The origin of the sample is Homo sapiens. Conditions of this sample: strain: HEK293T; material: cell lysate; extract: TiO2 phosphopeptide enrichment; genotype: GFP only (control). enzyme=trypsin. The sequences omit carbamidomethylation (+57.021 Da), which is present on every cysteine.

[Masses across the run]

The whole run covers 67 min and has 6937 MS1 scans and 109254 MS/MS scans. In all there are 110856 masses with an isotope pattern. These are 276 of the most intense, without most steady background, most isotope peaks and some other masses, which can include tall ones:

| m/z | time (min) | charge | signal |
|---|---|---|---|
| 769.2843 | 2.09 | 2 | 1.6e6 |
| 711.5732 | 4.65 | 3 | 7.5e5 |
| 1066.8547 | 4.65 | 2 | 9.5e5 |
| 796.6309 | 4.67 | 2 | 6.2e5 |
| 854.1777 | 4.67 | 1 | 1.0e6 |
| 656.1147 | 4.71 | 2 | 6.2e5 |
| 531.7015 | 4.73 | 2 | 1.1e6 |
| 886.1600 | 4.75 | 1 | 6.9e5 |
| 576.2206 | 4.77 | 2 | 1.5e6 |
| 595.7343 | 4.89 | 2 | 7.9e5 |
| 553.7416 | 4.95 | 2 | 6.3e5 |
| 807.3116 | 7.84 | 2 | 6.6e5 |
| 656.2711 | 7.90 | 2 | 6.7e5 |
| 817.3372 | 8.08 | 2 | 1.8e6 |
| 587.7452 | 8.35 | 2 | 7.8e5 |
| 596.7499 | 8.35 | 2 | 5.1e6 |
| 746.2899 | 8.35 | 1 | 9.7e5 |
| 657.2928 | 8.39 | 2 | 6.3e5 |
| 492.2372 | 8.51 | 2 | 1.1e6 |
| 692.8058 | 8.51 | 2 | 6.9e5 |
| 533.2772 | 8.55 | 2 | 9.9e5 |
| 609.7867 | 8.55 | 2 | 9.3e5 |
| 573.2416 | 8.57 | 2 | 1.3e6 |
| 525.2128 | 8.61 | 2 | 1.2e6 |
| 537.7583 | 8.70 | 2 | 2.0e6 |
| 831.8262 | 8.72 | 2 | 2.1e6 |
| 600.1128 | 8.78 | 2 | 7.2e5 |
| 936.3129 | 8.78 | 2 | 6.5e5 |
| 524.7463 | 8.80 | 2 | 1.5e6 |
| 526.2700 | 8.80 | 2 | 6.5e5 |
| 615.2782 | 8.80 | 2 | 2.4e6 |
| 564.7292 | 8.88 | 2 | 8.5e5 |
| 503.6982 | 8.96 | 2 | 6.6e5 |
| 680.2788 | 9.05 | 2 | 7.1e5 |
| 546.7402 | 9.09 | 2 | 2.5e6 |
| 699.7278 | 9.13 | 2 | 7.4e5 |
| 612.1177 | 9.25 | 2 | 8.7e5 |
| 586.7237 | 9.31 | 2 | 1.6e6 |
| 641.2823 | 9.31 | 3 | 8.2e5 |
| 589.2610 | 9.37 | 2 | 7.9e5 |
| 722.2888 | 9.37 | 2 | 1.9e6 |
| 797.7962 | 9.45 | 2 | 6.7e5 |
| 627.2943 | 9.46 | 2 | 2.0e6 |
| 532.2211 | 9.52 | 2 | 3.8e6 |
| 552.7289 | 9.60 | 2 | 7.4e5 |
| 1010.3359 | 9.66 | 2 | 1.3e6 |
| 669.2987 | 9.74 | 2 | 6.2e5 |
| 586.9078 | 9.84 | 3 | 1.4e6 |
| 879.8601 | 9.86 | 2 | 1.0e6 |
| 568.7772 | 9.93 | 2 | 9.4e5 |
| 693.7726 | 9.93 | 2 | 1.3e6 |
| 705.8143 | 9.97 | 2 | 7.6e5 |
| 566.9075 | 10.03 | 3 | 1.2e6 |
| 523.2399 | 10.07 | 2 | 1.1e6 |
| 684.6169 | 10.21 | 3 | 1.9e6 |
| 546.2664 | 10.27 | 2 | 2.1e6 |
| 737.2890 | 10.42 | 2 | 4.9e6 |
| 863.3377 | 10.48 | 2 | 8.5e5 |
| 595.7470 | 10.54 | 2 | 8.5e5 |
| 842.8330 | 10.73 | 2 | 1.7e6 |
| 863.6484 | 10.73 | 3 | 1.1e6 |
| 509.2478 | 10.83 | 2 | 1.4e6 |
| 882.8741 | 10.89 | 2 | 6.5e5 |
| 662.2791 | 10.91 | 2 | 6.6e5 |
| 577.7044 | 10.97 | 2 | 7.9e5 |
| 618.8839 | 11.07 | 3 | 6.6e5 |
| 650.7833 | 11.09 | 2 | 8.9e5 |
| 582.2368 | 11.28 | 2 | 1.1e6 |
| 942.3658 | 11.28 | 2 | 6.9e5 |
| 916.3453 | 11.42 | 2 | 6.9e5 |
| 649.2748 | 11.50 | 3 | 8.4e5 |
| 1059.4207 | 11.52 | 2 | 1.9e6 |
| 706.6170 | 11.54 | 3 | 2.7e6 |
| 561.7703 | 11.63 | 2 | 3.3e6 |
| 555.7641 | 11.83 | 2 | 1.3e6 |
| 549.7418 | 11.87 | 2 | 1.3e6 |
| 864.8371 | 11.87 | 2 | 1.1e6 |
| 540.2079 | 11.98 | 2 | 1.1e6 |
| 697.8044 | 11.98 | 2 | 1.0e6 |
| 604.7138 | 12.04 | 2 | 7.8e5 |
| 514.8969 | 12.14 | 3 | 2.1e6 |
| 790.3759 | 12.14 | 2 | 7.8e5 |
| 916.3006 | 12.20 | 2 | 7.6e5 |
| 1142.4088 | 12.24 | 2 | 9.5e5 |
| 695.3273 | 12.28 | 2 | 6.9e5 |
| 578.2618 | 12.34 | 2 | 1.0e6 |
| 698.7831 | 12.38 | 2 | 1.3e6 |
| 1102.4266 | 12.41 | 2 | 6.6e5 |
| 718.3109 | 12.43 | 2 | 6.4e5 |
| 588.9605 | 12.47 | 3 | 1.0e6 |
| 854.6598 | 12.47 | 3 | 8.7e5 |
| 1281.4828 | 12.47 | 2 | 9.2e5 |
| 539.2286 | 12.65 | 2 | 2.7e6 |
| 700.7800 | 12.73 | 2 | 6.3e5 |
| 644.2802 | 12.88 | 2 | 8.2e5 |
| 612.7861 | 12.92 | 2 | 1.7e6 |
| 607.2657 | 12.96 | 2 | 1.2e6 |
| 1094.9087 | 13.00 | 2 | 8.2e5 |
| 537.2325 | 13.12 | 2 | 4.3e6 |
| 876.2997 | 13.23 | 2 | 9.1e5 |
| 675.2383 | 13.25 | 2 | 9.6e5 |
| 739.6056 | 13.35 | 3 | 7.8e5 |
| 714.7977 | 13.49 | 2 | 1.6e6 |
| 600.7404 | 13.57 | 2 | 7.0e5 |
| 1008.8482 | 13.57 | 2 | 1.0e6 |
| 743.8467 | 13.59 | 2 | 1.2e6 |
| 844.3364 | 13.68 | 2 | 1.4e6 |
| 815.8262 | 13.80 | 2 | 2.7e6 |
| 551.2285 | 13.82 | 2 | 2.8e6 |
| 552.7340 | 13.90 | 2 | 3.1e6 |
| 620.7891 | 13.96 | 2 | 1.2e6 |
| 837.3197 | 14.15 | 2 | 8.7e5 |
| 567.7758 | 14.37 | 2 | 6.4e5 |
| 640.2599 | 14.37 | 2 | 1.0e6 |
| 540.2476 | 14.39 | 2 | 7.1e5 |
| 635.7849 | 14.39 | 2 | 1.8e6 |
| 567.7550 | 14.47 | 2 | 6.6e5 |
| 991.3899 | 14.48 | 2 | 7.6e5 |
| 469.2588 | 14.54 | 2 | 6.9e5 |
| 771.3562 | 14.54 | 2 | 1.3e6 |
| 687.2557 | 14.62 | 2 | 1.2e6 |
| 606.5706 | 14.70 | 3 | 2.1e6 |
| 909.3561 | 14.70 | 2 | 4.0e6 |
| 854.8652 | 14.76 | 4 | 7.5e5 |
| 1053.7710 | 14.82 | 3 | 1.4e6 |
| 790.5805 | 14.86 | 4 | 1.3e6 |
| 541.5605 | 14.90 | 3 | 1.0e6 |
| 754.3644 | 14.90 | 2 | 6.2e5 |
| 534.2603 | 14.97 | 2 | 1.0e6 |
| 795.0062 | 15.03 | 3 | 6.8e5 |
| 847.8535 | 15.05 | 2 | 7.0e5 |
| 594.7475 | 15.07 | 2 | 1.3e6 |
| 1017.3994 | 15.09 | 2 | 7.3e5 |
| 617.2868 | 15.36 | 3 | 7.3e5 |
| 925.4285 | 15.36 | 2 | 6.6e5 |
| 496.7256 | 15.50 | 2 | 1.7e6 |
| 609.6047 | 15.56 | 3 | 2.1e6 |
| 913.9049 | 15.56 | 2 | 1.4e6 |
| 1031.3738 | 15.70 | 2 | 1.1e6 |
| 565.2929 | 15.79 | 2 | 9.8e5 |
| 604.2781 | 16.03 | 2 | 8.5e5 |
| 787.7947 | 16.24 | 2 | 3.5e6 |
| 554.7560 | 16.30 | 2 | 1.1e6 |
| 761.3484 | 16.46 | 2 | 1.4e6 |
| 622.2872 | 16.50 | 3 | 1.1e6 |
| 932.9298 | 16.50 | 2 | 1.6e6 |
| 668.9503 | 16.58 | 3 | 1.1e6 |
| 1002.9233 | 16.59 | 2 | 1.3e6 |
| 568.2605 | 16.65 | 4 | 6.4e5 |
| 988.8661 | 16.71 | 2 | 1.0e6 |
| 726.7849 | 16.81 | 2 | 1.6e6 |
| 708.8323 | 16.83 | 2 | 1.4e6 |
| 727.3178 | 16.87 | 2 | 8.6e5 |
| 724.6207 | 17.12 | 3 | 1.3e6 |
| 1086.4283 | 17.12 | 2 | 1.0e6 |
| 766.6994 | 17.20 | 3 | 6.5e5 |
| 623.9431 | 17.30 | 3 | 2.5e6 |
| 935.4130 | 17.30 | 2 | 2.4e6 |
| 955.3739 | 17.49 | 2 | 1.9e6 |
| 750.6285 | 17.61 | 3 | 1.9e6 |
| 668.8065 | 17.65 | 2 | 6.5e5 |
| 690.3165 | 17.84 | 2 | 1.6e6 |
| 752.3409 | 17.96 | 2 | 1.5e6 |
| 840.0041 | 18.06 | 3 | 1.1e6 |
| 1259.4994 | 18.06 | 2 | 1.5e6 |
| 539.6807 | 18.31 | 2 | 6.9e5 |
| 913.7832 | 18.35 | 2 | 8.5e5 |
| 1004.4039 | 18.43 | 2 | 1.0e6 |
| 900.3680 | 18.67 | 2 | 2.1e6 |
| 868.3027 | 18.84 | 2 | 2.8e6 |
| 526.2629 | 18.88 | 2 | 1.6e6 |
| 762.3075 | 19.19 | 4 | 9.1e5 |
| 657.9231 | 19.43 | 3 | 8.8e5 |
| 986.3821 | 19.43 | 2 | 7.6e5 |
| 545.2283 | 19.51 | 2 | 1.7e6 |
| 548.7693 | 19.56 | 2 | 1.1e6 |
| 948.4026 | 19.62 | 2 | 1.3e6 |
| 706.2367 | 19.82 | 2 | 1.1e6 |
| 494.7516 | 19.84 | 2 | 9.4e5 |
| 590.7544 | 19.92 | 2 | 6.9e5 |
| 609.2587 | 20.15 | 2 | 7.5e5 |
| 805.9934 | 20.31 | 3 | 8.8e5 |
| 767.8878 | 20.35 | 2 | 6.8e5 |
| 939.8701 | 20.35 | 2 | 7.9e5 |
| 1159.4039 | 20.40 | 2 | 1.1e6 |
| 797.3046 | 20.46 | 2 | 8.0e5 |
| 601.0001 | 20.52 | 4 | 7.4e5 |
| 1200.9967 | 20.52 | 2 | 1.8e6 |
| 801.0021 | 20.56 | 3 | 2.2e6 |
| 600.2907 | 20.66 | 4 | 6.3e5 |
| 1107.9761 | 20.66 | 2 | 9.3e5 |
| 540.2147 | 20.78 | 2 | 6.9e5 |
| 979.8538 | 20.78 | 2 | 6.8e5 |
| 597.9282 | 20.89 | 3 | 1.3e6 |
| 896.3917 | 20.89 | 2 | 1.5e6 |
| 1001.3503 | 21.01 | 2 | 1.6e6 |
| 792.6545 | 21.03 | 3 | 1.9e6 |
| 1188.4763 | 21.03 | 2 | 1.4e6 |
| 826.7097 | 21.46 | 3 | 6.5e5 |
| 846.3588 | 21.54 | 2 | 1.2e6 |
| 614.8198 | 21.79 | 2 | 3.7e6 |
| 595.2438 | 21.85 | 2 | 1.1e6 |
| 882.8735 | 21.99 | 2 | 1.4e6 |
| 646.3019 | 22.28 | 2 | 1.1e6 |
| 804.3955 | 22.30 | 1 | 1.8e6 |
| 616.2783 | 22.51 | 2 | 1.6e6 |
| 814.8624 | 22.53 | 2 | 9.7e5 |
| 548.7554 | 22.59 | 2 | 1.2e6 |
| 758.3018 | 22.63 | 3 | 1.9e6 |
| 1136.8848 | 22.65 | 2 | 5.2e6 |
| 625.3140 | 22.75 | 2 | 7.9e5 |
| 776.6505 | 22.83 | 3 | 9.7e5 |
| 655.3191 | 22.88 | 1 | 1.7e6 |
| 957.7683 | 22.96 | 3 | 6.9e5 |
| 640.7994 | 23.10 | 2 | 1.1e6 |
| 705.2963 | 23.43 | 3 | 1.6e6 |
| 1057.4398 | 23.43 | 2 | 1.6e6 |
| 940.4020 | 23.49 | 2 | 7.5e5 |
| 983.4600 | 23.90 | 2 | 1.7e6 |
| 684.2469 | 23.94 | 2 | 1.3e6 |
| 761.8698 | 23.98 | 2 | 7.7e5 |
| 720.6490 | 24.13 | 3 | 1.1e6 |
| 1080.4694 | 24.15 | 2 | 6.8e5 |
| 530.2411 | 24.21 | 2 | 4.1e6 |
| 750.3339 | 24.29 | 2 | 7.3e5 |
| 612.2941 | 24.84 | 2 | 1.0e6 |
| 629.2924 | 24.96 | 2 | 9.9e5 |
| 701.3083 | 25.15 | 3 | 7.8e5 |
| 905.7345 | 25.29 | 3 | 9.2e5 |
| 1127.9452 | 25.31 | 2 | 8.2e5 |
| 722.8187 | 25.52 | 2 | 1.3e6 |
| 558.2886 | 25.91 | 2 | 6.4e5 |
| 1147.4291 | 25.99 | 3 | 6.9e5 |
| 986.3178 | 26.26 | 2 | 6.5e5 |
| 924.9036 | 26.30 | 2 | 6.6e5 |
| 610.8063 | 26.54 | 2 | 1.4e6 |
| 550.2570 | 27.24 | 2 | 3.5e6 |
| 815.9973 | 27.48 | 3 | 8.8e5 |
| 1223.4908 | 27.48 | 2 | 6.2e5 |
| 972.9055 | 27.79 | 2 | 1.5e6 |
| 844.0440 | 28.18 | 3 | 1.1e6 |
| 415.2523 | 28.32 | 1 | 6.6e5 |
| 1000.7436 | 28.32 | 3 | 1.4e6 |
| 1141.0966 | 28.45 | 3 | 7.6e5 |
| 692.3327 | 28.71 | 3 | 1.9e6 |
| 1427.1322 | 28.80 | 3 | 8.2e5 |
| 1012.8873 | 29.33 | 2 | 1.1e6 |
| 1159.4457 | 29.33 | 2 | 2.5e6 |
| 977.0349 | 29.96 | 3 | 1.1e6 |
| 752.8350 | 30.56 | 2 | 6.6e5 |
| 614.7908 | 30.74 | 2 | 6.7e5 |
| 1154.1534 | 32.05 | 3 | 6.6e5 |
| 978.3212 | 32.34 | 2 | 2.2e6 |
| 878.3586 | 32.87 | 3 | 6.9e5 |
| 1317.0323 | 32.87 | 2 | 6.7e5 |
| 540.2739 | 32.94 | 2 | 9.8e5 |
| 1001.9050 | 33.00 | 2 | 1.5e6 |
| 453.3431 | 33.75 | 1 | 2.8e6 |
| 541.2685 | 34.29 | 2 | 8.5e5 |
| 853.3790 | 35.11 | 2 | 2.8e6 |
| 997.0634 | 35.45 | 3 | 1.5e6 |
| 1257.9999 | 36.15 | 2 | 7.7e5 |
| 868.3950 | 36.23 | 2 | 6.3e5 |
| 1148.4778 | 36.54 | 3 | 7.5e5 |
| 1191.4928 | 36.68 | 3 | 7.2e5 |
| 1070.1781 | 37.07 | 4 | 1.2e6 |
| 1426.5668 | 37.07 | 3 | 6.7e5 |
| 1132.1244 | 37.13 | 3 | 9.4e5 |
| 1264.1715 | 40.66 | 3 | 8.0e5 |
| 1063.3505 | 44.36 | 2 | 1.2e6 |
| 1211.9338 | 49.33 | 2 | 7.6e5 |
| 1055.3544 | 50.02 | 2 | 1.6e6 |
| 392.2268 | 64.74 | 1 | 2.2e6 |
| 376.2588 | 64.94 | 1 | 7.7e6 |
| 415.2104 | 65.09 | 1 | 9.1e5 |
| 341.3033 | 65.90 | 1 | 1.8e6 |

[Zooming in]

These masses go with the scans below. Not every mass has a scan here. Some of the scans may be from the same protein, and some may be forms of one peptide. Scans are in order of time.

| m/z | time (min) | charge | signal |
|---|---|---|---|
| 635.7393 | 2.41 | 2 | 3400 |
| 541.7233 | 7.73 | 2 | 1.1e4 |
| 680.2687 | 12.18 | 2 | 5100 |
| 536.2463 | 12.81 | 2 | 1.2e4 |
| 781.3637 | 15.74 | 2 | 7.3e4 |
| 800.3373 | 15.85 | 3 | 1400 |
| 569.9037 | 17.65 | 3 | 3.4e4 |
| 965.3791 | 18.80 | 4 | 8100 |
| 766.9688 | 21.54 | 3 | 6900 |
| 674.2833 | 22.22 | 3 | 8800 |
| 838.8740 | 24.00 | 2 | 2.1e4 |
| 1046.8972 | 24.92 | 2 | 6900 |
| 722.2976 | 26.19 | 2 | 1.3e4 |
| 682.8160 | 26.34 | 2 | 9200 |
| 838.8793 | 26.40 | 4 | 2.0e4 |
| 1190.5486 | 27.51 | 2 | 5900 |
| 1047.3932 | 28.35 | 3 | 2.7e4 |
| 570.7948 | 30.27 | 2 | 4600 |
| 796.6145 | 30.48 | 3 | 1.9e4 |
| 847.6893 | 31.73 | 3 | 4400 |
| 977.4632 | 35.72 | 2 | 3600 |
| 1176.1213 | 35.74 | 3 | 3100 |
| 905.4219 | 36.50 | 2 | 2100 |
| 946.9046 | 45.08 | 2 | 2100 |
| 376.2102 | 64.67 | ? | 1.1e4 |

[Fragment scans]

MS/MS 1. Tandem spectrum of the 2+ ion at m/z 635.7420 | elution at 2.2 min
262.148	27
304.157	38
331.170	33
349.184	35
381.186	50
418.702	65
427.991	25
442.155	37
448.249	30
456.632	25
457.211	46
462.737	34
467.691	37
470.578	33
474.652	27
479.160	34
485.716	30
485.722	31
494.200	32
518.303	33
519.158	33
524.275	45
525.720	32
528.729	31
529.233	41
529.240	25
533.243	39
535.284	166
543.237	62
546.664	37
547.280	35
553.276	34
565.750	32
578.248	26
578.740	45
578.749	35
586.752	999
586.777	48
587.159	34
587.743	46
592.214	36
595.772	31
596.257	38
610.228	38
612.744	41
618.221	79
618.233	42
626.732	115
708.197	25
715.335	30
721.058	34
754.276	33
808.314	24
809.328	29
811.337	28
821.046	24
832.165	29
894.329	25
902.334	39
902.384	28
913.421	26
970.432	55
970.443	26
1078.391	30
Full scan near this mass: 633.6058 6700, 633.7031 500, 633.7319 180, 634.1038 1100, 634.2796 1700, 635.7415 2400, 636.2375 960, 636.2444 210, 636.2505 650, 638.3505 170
Explained peaks:
262.148  y2 +SR
349.184  y3 +S
448.249  y4 +V
535.284  y5 +S
331.170  y3-H2O
913.421  y9-H3PO4
457.211  y9-H3PO4++
970.432  y10-H3PO4
485.722  y10-H3PO4++
529.240  y11-H3PO4++
586.752  p-H3PO4++
626.732  p-H2O++
381.186  int(GHSV)
Likeliest peptide: DSGS[Phospho]DGHSVSSR (prob. 60%) or DSGSDGHS[Phospho]VSSR (prob. 35%)
These differ only in where the modification sits.
Protein: FK506-binding protein 15 (FKBP15, Q5T1M5)

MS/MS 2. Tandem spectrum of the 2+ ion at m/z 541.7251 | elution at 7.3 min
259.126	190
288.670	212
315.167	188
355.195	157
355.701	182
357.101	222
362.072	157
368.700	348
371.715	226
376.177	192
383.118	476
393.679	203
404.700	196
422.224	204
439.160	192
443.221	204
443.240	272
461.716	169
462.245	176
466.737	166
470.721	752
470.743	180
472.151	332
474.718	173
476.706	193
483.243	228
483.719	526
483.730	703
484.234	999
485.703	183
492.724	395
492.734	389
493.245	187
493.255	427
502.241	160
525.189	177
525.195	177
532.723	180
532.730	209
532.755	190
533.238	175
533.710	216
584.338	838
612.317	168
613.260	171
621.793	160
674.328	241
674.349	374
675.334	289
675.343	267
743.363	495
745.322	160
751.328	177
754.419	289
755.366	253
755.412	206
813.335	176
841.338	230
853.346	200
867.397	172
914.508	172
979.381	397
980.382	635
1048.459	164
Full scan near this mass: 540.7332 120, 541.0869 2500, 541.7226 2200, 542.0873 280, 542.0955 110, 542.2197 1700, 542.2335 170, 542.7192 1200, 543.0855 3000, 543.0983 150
Explained peaks:
584.338  y5
751.328  y6 +S[Phospho]
376.177  y6++
754.419  y7-H3PO4
492.734  p-H3PO4++
532.723  p-H2O++
Likeliest peptide: DDTS[Phospho]PPKDK (prob. 90%)
Protein: Rho GTPase-activating protein 21 (ARHGAP21, Q5T5U3)

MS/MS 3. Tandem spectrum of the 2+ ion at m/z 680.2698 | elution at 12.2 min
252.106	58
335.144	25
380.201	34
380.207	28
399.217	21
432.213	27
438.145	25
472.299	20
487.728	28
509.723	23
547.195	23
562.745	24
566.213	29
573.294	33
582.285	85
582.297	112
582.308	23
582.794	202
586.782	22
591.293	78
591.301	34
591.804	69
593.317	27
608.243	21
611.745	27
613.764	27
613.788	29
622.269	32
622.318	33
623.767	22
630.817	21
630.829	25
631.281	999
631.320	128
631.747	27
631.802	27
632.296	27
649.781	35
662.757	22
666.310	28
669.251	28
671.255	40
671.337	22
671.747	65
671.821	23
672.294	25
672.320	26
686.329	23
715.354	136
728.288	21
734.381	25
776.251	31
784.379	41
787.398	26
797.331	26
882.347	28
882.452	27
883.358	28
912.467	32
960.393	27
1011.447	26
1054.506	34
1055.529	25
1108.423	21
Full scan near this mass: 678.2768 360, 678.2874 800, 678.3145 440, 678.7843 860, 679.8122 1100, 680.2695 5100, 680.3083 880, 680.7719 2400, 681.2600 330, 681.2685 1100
Explained peaks:
335.144  y2 +CR
1108.423  y8
611.745  y9++ +N
252.106  b2 +HN
380.201  b3 +K
547.195  b4 +S[Phospho]
715.354  y6-H3PO4
882.347  y7-H3PO4
562.745  y9-H3PO4++
728.288  b6-NH3
631.281  p-H3PO4++
671.255  p-H2O++
671.747  p-NH3++
883.358  y7-H3PO4 13C
Likeliest peptide: HNKS[Phospho]PTLS[Phospho]CR (prob. 55%) or HNKS[Phospho]PT[Phospho]LSCR (prob. 45%)
These differ only in where the modification sits.
Protein: Rho GTPase-activating protein 21 (ARHGAP21, Q5T5U3)

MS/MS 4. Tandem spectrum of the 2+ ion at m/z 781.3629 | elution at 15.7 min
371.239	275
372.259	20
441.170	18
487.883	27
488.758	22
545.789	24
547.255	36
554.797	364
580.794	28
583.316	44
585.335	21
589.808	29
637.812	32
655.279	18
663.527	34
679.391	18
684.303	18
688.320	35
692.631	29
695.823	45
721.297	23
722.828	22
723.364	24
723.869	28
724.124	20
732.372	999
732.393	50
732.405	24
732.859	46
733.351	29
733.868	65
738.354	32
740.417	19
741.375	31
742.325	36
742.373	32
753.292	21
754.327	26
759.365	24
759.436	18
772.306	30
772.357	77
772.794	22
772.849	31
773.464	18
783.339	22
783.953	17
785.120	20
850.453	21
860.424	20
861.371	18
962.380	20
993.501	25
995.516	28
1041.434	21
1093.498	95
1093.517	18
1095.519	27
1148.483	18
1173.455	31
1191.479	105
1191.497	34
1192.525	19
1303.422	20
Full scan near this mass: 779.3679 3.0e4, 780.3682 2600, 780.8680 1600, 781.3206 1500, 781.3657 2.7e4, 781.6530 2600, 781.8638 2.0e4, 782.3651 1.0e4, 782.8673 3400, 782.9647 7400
Explained peaks:
371.239  y3 +PVR
583.316  y5 +PD
554.797  y11++
1191.479  b12
850.453  y8-NH3
545.789  y11-H2O++
962.380  b10-NH3
1093.498  b12-H3PO4
1173.455  b12-H2O
547.255  b12-H3PO4++
732.372  p-H3PO4++
772.357  p-H2O++
772.849  p-NH3++
Likeliest peptide: TANS[Phospho]PGSGARPDPVR (prob. 55%)
Protein: Probable ATP-dependent RNA helicase DDX10 (DDX10, Q13206), if the peptide is right

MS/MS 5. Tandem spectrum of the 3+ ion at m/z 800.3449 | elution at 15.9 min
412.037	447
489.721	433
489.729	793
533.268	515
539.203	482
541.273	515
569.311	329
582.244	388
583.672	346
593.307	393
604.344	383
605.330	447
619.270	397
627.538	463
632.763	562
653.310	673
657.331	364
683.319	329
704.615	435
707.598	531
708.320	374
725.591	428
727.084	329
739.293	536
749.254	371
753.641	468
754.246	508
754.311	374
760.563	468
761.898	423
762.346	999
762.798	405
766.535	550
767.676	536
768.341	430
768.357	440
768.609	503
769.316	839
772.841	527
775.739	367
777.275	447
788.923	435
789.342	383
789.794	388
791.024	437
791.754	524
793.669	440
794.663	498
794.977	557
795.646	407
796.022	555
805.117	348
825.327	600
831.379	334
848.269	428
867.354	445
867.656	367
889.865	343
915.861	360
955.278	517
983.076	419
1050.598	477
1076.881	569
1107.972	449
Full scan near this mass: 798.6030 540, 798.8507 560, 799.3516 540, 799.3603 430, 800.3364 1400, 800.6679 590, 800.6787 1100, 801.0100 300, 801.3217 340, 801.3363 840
Explained peaks: -
Likeliest peptide: not identified

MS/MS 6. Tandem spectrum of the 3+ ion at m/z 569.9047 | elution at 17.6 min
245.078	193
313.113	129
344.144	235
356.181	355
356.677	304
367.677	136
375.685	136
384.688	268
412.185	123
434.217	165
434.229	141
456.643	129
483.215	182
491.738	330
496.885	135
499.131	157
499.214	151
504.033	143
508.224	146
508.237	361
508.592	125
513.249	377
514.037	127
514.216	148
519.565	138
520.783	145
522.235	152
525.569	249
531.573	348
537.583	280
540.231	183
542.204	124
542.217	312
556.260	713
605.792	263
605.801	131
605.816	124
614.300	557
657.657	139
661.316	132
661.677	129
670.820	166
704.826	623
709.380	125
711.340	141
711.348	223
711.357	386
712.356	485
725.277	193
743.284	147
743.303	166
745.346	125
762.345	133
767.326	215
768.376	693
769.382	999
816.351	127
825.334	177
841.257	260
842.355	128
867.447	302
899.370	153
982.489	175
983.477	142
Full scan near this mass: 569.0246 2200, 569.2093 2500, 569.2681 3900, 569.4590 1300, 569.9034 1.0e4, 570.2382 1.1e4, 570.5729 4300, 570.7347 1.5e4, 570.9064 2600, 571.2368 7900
Explained peaks:
513.249  y4
614.300  y5 +T
711.357  y6 +P
356.181  y6++
768.376  y7 +G
384.688  y7++
867.447  y8 +V
434.229  y8++
982.489  y9 +D
491.738  y9++
556.260  y10++ +E
605.792  y11++ +V
841.257  b7
375.685  y7-H2O++
661.316  y12-H2O++
704.826  y13-H3PO4++
499.214  b5-H3PO4
743.284  b7-H3PO4
842.355  b8-H3PO4
899.370  b9-H3PO4
245.078  int(ED)
344.144  int(VED)
Likeliest peptide: SNS[Phospho]EVEDVGPTSHNR (prob. 75%) or S[Phospho]NSEVEDVGPTSHNR (prob. 25%)
These differ only in where the modification sits.
Protein: Probable ATP-dependent RNA helicase DDX10 (DDX10, Q13206)

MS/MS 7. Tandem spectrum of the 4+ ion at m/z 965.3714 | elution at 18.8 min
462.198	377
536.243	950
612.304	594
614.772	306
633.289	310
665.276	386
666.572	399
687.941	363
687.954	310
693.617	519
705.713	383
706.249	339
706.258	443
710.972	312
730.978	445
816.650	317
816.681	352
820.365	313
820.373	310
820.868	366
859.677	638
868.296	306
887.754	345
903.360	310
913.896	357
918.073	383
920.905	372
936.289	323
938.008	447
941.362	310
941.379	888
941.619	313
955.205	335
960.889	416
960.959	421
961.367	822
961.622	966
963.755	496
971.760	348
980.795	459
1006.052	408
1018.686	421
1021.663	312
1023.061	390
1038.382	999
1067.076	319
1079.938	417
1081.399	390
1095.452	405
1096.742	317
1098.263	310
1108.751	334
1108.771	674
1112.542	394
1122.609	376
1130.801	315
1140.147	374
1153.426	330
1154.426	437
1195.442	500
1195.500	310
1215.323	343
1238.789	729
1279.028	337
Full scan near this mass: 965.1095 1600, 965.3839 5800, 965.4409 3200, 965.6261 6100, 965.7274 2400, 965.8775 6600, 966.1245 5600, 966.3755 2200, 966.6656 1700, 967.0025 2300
Explained peaks:
536.243  y4
665.276  y5 +E
1038.382  y8 +DEE
1153.426  y9 +D
706.258  y11++ +EE
903.360  b7
687.941  b17+++
1095.452  b18++ +Q
816.650  b20+++ +EE
859.677  b21+++ +E
960.889  p-H2O++++
1154.426  y9 13C
Likeliest peptide: RLEGT[Phospho]EHRQDNDTGNEEQEEEEDDEEEMEEK (prob. 55%) or RLEGTEHRQDNDT[Phospho]GNEEQEEEEDDEEEMEEK (prob. 35%)
These differ only in where the modification sits.
Protein: Probable ATP-dependent RNA helicase DDX10 (DDX10, Q13206)

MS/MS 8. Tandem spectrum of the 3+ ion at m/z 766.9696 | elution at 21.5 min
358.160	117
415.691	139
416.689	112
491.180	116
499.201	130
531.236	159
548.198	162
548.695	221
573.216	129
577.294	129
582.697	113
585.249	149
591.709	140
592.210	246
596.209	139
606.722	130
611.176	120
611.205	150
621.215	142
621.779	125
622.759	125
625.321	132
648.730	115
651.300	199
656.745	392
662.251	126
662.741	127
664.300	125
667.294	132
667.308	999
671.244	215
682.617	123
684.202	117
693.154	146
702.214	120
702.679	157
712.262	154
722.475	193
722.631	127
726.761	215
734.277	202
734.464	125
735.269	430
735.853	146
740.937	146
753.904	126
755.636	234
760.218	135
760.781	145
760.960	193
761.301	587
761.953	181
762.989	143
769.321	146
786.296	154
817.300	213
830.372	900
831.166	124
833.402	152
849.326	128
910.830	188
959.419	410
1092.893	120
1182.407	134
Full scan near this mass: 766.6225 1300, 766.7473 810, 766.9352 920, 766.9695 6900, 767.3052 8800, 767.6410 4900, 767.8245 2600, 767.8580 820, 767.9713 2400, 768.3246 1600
Explained peaks:
667.308  y7
830.372  y8 +Y
415.691  y8++
959.419  y9 +E
592.210  b5
849.326  b7 +QE
548.198  b9++ +MD
1182.407  b10 +S
591.709  b10++
735.269  b13++ +GTE
910.830  b16++ +YGM
499.201  b9-H3PO4++
582.697  b10-H2O++
611.205  b11-H2O++
726.761  b13-NH3++
760.960  p-H2O+++
761.301  p-NH3+++
548.695  b9++ 13C
Likeliest peptide: VS[Phospho]THSQEMDSGTEYGMGSSTK (prob. 35%) or VSTHS[Phospho]QEMDSGTEYGMGSSTK (prob. 35%) or VST[Phospho]HSQEMDSGTEYGMGSSTK (prob. 15%)
These differ only in where the modification sits.
Protein: TRAF2 and NCK-interacting protein kinase (TNIK, Q9UKE5)

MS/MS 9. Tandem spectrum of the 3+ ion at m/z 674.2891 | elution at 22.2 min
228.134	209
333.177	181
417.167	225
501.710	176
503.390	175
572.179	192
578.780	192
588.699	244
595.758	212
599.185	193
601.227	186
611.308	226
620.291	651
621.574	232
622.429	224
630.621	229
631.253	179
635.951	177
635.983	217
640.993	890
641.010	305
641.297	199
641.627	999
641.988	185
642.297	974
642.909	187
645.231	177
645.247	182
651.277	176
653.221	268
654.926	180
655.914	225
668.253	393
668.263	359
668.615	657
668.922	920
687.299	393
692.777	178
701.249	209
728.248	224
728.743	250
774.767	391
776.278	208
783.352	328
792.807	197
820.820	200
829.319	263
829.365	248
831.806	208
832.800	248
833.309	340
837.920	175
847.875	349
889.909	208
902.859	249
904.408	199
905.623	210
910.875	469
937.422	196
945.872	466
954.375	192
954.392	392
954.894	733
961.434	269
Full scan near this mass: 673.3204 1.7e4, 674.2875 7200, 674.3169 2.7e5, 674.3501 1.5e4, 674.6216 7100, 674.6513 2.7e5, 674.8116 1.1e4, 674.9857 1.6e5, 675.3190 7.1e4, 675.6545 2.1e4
Explained peaks:
333.177  y3 +EGK
620.291  y6 +TDA
910.875  y15++
954.392  y16++ +S
820.820  y14-NH3++
945.872  y16-NH3++
595.758  b10-H3PO4++
692.777  b11-NH3++
641.627  p-H3PO4+++
668.615  p-NH3+++
954.894  y16++ 13C
Likeliest peptide: ISYQRDS[Phospho]DENLTDAEGK (prob. 80%)
Protein: Cell division cycle-associated protein 2 (CDCA2, Q69YH5), if the peptide is right

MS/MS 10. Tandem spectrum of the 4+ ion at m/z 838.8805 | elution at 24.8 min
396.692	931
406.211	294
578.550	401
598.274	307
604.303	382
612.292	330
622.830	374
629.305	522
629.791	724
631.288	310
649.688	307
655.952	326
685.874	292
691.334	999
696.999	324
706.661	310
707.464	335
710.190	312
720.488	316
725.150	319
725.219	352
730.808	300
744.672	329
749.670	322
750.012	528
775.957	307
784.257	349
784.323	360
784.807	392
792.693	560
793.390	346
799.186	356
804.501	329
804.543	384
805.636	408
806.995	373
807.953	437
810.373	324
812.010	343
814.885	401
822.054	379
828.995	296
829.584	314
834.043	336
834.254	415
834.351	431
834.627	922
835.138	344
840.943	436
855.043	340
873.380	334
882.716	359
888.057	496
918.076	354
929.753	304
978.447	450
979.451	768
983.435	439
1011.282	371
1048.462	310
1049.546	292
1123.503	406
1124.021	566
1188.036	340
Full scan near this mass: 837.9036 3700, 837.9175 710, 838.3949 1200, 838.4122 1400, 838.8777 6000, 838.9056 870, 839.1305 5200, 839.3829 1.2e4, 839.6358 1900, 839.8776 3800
Explained peaks:
604.303  y5
691.334  y6 +S
396.692  y7++ +T
978.447  y9 +GE
744.672  y20+++
1123.503  b20++
1188.036  b21++ +E
888.057  b24+++ +GET
983.435  b27+++ +SAQ
834.627  p-NH3++++
Likeliest peptide: SDSIRPALNS[Phospho]PVERPSSDQEEGETSAQTER (prob. 35%) or S[Phospho]DSIRPALNSPVERPSSDQEEGETSAQTER (prob. 15%) or SDS[Phospho]IRPALNSPVERPSSDQEEGETSAQTER (prob. 10%)
These differ only in where the modification sits.
Protein: E3 ubiquitin-protein ligase AMFR (AMFR, Q9UKV5), if the peptide is right

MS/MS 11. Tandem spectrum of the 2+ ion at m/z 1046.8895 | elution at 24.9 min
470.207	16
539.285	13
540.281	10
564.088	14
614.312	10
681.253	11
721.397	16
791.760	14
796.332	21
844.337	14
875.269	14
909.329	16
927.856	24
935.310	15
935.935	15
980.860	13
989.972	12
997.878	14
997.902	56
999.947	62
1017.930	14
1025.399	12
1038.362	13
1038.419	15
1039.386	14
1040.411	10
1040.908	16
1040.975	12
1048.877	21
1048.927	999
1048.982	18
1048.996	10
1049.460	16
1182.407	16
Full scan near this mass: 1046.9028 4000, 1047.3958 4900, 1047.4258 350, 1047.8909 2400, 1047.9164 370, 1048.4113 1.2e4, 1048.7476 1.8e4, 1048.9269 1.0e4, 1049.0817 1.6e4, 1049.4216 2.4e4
Explained peaks:
470.207  y3 +YCK
796.332  y6 +PND
1040.411  y8 +ED
681.253  b6
1182.407  b10
997.902  p-H3PO4++
1038.362  p-NH3++
Likeliest peptide: ILGS[Phospho]DDDEQEDPNDYCK (prob. 80%)
Protein: SRSF protein kinase 1 (SRPK1, Q96SB4), if the peptide is right

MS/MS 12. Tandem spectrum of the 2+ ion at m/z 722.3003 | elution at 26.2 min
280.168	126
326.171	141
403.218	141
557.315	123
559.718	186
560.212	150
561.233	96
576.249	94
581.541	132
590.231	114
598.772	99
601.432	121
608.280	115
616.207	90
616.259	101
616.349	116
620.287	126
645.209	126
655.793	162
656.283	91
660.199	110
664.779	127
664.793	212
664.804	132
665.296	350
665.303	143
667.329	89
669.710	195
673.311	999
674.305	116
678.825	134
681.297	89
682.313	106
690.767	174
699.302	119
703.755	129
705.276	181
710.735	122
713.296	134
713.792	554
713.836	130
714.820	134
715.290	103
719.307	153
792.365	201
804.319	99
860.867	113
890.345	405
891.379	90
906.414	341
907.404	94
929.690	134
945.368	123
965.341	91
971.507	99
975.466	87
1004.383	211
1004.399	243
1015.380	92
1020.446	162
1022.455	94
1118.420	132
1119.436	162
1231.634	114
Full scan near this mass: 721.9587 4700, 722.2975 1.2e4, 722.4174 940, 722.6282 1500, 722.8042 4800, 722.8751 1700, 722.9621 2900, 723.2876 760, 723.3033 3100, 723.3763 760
Explained peaks:
890.345  y8
1004.383  y9 +N
1118.420  y10 +N
559.718  y10++
616.259  y11++ +L
664.779  y12++ +P
326.171  b3 +DPL
792.365  y8-H3PO4
906.414  y9-H3PO4
1020.446  y10-H3PO4
673.311  p-H3PO4++
713.296  p-H2O++
713.792  p-NH3++
Likeliest peptide: DPLNNSGGFES[Phospho]AR (prob. 80%) or DPLNNS[Phospho]GGFESAR (prob. 10%)
These differ only in where the modification sits.
Protein: Sestrin-2 (SESN2, P58004)

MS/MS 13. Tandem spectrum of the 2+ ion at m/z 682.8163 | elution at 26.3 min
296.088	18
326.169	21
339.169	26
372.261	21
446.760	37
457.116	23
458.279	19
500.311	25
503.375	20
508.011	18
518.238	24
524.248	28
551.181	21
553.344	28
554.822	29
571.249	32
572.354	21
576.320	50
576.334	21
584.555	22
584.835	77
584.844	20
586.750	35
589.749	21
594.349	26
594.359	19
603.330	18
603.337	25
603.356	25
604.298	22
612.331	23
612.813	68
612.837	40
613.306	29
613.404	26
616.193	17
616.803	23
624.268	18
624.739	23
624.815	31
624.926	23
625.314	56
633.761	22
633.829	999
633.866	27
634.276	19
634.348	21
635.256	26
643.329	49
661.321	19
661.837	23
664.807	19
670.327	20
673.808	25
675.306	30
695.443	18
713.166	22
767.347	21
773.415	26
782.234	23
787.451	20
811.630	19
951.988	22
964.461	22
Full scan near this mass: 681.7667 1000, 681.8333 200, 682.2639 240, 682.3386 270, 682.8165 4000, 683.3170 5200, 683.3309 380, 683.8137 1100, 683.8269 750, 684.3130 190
Explained peaks:
326.169  y5++
553.344  y5-H3PO4
787.451  y7-H3PO4
586.750  b9-H2O++
633.829  p-H3PO4++
673.808  p-H2O++
Likeliest peptide: RRS[Phospho]FSIS[Phospho]PVR (prob. 35%) or RRSFS[Phospho]IS[Phospho]PVR (prob. 10%) or RRS[Phospho]FS[Phospho]ISPVR (prob. 10%)
These differ only in where the modification sits.
Protein: Protein SON (SON, P18583), if the peptide is right

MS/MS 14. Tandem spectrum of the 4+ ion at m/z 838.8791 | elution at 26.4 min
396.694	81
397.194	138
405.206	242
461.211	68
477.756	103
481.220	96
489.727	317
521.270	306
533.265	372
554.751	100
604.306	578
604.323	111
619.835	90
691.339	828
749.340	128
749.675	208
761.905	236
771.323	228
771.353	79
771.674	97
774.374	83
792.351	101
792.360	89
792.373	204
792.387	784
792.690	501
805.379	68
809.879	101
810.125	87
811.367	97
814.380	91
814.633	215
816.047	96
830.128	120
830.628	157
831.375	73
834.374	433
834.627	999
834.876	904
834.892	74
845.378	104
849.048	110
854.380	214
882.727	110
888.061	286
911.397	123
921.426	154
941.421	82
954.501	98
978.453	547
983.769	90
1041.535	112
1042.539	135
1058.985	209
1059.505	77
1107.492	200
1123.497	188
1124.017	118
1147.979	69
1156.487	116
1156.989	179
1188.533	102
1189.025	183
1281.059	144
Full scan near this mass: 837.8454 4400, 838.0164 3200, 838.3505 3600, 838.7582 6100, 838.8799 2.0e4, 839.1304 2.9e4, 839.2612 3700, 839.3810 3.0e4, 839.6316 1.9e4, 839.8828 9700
Explained peaks:
405.206  y3 +TER
533.265  y4 +Q
604.306  y5 +A
691.339  y6 +S
792.387  y7 +T
396.694  y7++
921.426  y8 +E
461.211  y8++
978.453  y9 +G
489.727  y9++
1107.492  y10 +E
1156.487  y20++
771.323  y20+++
954.501  b9
477.756  b9++
1041.535  b10 +S
521.270  b10++
761.905  b14++
1058.985  b19++
1123.497  b20++ +E
749.340  b20+++
792.351  b21+++ +E
811.367  b22+++ +G
1281.059  b23++ +E
854.380  b23+++
888.061  b24+++ +T
774.374  y7-H2O
481.220  y9-NH3++
1147.979  y20-NH3++
814.380  p-H3PO4++++
834.374  p-H2O++++
834.627  p-NH3++++
749.675  b20+++ 13C
814.633  p-H3PO4++++ 13C
834.876  p-NH3++++ 13C
1042.539  b10 13C
1156.989  y20++ 13C
Likeliest peptide: SDSIRPALNSPVERPSS[Phospho]DQEEGETSAQTER (prob. 50%) or SDSIRPALNSPVERPS[Phospho]SDQEEGETSAQTER (prob. 40%)
These differ only in where the modification sits.
Protein: E3 ubiquitin-protein ligase AMFR (AMFR, Q9UKV5)

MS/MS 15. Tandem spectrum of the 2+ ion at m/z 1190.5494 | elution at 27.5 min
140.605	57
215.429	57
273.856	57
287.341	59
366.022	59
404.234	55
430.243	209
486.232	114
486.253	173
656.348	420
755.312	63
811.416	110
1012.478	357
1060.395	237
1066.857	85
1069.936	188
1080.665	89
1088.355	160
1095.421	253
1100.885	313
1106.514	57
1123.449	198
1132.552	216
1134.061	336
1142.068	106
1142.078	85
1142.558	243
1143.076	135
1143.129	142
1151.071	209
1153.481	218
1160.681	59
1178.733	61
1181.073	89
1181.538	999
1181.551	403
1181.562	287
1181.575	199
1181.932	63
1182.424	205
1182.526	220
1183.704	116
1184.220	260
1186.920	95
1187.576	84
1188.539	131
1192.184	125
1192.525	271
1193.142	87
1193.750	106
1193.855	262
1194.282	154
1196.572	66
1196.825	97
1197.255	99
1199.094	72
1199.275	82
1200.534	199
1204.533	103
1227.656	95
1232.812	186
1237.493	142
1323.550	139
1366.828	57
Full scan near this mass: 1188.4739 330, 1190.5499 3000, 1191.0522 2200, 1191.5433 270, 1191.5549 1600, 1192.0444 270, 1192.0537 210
Explained peaks:
430.243  y4
1153.481  y10
486.253  b4
811.416  b7 +PEV
1181.538  p-H2O++
Likeliest peptide: EKVEPEVLSTDTQTS[Phospho]PEPGTR (prob. 45%) or EKVEPEVLST[Phospho]DTQTSPEPGTR (prob. 10%) or EKVEPEVLSTDTQT[Phospho]SPEPGTR (prob. 10%) or EKVEPEVLS[Phospho]TDTQTSPEPGTR (prob. 10%)
These differ only in where the modification sits.
Protein: Lysine-specific demethylase 5A (KDM5A, P29375), if the peptide is right

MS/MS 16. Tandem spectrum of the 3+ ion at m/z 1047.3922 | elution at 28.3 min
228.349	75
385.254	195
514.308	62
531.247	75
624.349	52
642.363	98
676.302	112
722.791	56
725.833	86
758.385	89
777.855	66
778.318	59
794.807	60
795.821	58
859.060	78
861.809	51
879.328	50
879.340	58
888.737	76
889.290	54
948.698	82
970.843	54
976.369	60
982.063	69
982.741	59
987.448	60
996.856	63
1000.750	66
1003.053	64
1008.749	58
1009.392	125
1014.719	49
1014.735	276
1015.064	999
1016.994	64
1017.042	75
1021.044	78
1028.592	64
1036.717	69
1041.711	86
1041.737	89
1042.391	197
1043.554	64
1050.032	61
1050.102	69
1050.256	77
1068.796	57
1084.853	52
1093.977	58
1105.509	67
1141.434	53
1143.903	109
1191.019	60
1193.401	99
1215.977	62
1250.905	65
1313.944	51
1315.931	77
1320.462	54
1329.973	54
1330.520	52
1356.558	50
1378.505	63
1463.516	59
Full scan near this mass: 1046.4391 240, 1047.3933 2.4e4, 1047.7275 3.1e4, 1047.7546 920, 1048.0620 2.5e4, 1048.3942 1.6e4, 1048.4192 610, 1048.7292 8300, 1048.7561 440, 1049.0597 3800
Explained peaks:
385.254  y3 +PLR
514.308  y4 +E
642.363  y5 +Q
531.247  b5
1141.434  b10
1313.944  b22++
624.349  y5-H2O
1009.392  b9-NH3
970.843  b17-H3PO4++
1014.735  p-H3PO4+++
1041.711  p-NH3+++
Likeliest peptide: SQSDLDDQHDYDS[Phospho]VAS[Phospho]DEDTDQEPLR (prob. 25%) or SQSDLDDQHDYDSVAS[Phospho]DEDT[Phospho]DQEPLR (prob. 10%) or SQSDLDDQHDY[Phospho]DSVAS[Phospho]DEDTDQEPLR (prob. 5%)
These differ only in where the modification sits.
Protein: ARF GTPase-activating protein GIT1 (GIT1, Q9Y2X7), if the peptide is right

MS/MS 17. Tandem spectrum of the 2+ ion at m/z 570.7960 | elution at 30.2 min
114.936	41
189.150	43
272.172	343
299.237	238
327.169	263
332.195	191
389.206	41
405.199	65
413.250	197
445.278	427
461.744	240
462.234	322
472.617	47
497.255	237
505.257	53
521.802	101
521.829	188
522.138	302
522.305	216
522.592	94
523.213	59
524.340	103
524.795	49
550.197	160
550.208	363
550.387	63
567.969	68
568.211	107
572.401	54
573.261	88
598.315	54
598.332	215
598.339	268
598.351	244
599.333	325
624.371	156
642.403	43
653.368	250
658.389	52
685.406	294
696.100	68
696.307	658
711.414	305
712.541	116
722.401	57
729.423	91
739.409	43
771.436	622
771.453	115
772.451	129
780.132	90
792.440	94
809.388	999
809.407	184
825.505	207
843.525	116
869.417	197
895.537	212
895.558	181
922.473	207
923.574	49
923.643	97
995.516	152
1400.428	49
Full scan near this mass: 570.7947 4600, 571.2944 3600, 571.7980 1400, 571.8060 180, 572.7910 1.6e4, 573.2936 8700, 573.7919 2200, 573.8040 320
Explained peaks:
272.172  y2 +PR
568.211  y4 +ES[Phospho]
696.307  y5 +K
809.388  y6 +L
405.199  y6++
922.473  y7 +I
461.744  y7++
497.255  y8++ +A
332.195  b3 +FAI
445.278  b4 +L
869.417  b7 +KES[Phospho]
550.197  y4-H2O
598.332  y5-H3PO4
711.414  y6-H3PO4
895.537  y8-H3PO4
771.436  b7-H3PO4
521.802  p-H3PO4++
Likeliest peptide: FAILKES[Phospho]PR (prob. 99%)
Protein: Rho GTPase-activating protein 21 (ARHGAP21, Q5T5U3)

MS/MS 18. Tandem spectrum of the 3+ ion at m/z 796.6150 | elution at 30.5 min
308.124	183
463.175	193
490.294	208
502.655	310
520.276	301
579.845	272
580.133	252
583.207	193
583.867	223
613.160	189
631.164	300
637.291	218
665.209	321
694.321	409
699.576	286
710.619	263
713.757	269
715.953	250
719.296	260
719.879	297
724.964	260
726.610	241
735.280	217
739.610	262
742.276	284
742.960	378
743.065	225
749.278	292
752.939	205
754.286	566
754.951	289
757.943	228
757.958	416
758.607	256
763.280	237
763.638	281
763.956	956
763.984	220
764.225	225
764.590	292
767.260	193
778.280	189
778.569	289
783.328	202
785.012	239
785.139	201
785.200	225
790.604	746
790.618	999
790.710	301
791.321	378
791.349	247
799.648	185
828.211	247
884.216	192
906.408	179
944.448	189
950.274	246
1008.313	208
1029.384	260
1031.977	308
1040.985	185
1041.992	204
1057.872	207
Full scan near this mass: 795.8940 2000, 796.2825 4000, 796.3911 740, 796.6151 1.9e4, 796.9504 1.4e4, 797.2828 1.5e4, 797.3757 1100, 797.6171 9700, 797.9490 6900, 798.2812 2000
Explained peaks: -
Likeliest peptide: no confident match

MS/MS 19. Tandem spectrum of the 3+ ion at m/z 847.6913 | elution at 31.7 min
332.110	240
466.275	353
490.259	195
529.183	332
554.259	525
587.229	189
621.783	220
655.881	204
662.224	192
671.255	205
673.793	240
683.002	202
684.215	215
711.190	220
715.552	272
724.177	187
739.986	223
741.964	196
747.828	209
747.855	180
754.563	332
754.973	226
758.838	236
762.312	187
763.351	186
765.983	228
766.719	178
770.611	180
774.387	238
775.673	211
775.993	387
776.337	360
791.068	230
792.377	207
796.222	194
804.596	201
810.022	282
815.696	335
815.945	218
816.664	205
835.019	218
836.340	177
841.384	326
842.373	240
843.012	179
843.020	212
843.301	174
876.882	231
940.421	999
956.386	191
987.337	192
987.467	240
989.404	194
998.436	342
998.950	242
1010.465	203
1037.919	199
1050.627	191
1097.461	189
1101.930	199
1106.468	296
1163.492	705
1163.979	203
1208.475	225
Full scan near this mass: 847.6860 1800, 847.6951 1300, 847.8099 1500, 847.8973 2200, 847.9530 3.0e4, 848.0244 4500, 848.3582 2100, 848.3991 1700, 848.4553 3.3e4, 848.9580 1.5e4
Explained peaks:
466.275  y4
747.828  y12++
940.421  y16++
662.224  b6
673.793  y11-NH3++
1097.461  y19-NH3++
529.183  b5-H2O
843.301  b9-H2O
989.404  b18-H3PO4++
1037.919  b19-H3PO4++
Likeliest peptide: SENSEDGAAWMQEPGRYS[Phospho]PPPR (prob. 60%)
Protein: Homeobox protein MSX-2 (MSX2, P35548), if the peptide is right

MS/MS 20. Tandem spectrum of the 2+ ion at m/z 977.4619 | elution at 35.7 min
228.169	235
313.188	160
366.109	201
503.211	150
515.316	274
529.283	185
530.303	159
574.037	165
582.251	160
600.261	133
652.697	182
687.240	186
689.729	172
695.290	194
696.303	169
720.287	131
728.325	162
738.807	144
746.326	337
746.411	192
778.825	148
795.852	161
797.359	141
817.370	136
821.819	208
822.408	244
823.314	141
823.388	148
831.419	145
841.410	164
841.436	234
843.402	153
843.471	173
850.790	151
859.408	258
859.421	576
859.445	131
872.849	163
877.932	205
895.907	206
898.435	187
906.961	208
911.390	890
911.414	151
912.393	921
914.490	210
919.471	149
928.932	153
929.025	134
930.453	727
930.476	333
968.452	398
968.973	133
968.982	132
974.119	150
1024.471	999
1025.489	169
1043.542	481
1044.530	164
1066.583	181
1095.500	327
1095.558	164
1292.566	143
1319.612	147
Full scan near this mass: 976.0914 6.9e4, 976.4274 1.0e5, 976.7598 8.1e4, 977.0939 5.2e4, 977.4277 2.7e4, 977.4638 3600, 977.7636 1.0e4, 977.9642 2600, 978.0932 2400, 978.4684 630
Explained peaks:
696.303  y6
797.359  y7 +T
911.390  y8 +N
1024.471  y9 +I
1095.500  y10 +A
746.326  b7
859.421  b8 +L
930.453  b9 +A
1043.542  b10 +I
1319.612  y12-NH3
600.261  b6-H2O
728.325  b7-H2O
841.410  b8-H2O
831.419  a8
968.452  p-H2O++
313.188  int(QLA)
366.109  int(TS[Phospho]P)
912.393  y8 13C
Likeliest peptide: SNSLSEQLAINTS[Phospho]PDAVK (prob. 85%)
Protein: FK506-binding protein 15 (FKBP15, Q5T1M5)

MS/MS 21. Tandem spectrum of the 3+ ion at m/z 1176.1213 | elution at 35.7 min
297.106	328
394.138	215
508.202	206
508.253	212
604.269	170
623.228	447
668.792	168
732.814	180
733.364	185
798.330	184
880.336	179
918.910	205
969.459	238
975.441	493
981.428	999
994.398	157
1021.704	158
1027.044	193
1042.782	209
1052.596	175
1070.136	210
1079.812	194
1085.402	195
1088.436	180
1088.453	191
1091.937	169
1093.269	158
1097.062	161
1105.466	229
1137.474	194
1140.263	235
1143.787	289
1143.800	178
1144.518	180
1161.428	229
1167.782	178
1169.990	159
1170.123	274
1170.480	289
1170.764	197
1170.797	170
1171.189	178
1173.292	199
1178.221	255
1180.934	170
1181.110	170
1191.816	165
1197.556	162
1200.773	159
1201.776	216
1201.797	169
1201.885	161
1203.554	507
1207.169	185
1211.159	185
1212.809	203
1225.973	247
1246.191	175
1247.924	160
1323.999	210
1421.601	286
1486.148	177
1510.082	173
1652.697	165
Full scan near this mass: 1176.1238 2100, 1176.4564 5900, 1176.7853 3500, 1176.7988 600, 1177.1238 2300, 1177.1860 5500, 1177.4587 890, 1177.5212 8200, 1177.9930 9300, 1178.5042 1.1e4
Explained peaks:
297.106  y2 +DY
508.202  y4 +PN
623.228  y5 +D
880.336  y7 +QE
981.428  b10
604.269  b12++ +PE
732.814  b14++ +QE
1323.999  b24++
1510.082  b27++ +QED
1170.123  p-H2O+++
Likeliest peptide: GSAPHSESDLPEQEEEILGS[Phospho]DDDEQEDPNDY (prob. 60%)
Protein: SRSF protein kinase 1 (SRPK1, Q96SB4), if the peptide is right

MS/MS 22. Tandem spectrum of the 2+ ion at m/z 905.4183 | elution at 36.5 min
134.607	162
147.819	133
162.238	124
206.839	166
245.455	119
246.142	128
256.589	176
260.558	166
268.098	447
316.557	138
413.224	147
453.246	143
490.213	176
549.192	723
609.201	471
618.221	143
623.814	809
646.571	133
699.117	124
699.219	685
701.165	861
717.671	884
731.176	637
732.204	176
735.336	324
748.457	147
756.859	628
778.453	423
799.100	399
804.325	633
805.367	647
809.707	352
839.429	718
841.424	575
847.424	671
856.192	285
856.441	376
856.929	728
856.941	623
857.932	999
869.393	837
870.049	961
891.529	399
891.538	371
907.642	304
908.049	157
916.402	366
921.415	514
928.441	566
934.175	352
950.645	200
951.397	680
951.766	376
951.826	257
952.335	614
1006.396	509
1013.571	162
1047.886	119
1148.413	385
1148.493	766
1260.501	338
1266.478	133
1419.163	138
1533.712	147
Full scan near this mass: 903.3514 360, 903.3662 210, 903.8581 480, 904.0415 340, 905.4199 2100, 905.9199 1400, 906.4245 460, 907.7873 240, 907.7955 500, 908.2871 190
Explained peaks:
778.453  y6
891.529  y7 +I
805.367  y13++
699.219  b6
1260.501  b11
856.441  p-H3PO4++
856.941  p-H3PO4++ 13C
Likeliest peptide: LSST[Phospho]DDGYIDLQFKK (prob. 40%) or LSS[Phospho]TDDGYIDLQFKK (prob. 20%) or LS[Phospho]STDDGYIDLQFKK (prob. 15%) or LSSTDDGY[Phospho]IDLQFKK (prob. 10%)
These differ only in where the modification sits.
Protein: Transmembrane protein 230 (TMEM230, Q96A57)

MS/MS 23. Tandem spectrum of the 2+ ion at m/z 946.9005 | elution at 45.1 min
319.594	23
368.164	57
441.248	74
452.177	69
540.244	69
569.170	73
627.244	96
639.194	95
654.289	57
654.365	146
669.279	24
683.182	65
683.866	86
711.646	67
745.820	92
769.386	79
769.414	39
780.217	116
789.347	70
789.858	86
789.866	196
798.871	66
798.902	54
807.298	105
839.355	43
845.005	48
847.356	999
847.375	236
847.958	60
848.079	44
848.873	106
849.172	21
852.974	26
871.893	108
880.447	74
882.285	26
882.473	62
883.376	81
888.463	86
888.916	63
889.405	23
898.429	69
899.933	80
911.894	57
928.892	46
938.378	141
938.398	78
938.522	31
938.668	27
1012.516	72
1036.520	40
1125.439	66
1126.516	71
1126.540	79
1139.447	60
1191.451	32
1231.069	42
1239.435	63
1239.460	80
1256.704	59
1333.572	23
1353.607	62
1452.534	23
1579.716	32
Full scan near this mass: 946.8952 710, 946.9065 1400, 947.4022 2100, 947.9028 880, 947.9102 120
Explained peaks:
441.248  y3 +FFK
654.365  y5 +NV
769.386  y6 +D
882.473  y7 +L
1126.540  y9 +DE
847.356  y14++
882.285  b8
1239.435  b11 +ELD
1452.534  b13 +NV
540.244  b6-H3PO4
669.279  b7-H3PO4
938.378  p-NH3++
Likeliest peptide: AQPSSS[Phospho]EDELDNVFFK (prob. 50%) or AQPSS[Phospho]SEDELDNVFFK (prob. 30%) or AQPS[Phospho]SSEDELDNVFFK (prob. 15%)
These differ only in where the modification sits.
Protein: Rho GTPase-activating protein 21 (ARHGAP21, Q5T5U3)

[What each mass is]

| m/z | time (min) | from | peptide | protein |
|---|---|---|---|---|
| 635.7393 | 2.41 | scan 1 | DSGS[Phospho]DGHSVSSR (site uncertain) | FKBP15 |
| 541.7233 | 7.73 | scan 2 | DDTS[Phospho]PPKDK | ARHGAP21 |
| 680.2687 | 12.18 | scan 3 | HNKS[Phospho]PTLS[Phospho]CR (site uncertain) | ARHGAP21 |
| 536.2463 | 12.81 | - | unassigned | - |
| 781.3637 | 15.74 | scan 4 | TANS[Phospho]PGSGARPDPVR (uncertain) | DDX10, if the peptide is right |
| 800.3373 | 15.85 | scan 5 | unassigned | - |
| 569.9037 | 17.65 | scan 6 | SNS[Phospho]EVEDVGPTSHNR (site uncertain) | DDX10 |
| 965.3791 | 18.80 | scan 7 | RLEGT[Phospho]EHRQDNDTGNEEQEEEEDDEEEMEEK (site uncertain) | DDX10 |
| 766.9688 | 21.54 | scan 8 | VS[Phospho]THSQEMDSGTEYGMGSSTK (site uncertain) | TNIK |
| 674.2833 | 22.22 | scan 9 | ISYQRDS[Phospho]DENLTDAEGK (uncertain) | CDCA2, if the peptide is right |
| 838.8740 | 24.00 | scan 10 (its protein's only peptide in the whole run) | SDSIRPALNS[Phospho]PVERPSSDQEEGETSAQTER (only a guess) | AMFR, if the peptide is right (rests on one peptide) |
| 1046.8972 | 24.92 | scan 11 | ILGS[Phospho]DDDEQEDPNDYCK (uncertain) | SRPK1, if the peptide is right |
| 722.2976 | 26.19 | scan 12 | DPLNNSGGFES[Phospho]AR (site uncertain) | SESN2 |
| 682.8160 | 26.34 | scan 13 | RRS[Phospho]FSIS[Phospho]PVR (only a guess) | SON, if the peptide is right |
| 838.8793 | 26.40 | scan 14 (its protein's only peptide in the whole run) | SDSIRPALNSPVERPSS[Phospho]DQEEGETSAQTER (site uncertain) | AMFR (rests on one peptide) |
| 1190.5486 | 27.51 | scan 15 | EKVEPEVLSTDTQTS[Phospho]PEPGTR (only a guess) | KDM5A, if the peptide is right |
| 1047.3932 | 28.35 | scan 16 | SQSDLDDQHDYDS[Phospho]VAS[Phospho]DEDTDQEPLR (only a guess) | GIT1, if the peptide is right |
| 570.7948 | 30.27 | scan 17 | FAILKES[Phospho]PR | ARHGAP21 |
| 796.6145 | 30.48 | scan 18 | unassigned | - |
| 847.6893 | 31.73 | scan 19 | SENSEDGAAWMQEPGRYS[Phospho]PPPR (uncertain) | MSX2, if the peptide is right |
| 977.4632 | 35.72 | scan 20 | SNSLSEQLAINTS[Phospho]PDAVK | FKBP15 |
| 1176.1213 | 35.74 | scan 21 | GSAPHSESDLPEQEEEILGS[Phospho]DDDEQEDPNDY (uncertain) | SRPK1, if the peptide is right |
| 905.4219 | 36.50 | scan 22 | LSST[Phospho]DDGYIDLQFKK (site uncertain) | TMEM230 |
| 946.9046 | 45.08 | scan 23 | AQPSSS[Phospho]EDELDNVFFK (site uncertain) | ARHGAP21 |
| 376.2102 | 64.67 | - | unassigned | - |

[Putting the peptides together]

- Scans 1 and 20: 2 peptides of FK506-binding protein 15 (FKBP15, Q5T1M5). These scans cover residues 294-305 and 344-361 of its 1219 residues.
- Scans 2, 3, 17 and 23: 4 peptides of Rho GTPase-activating protein 21 (ARHGAP21, Q5T5U3). These scans cover residues 1112-1120, 1428-1443 and 1511-1529 of its 1958 residues.
- Scans 6 and 7: 2 peptides of Probable ATP-dependent RNA helicase DDX10 (DDX10, Q13206). These scans cover residues 565-595 and 829-843 of its 875 residues. Scan 4 may belong here too.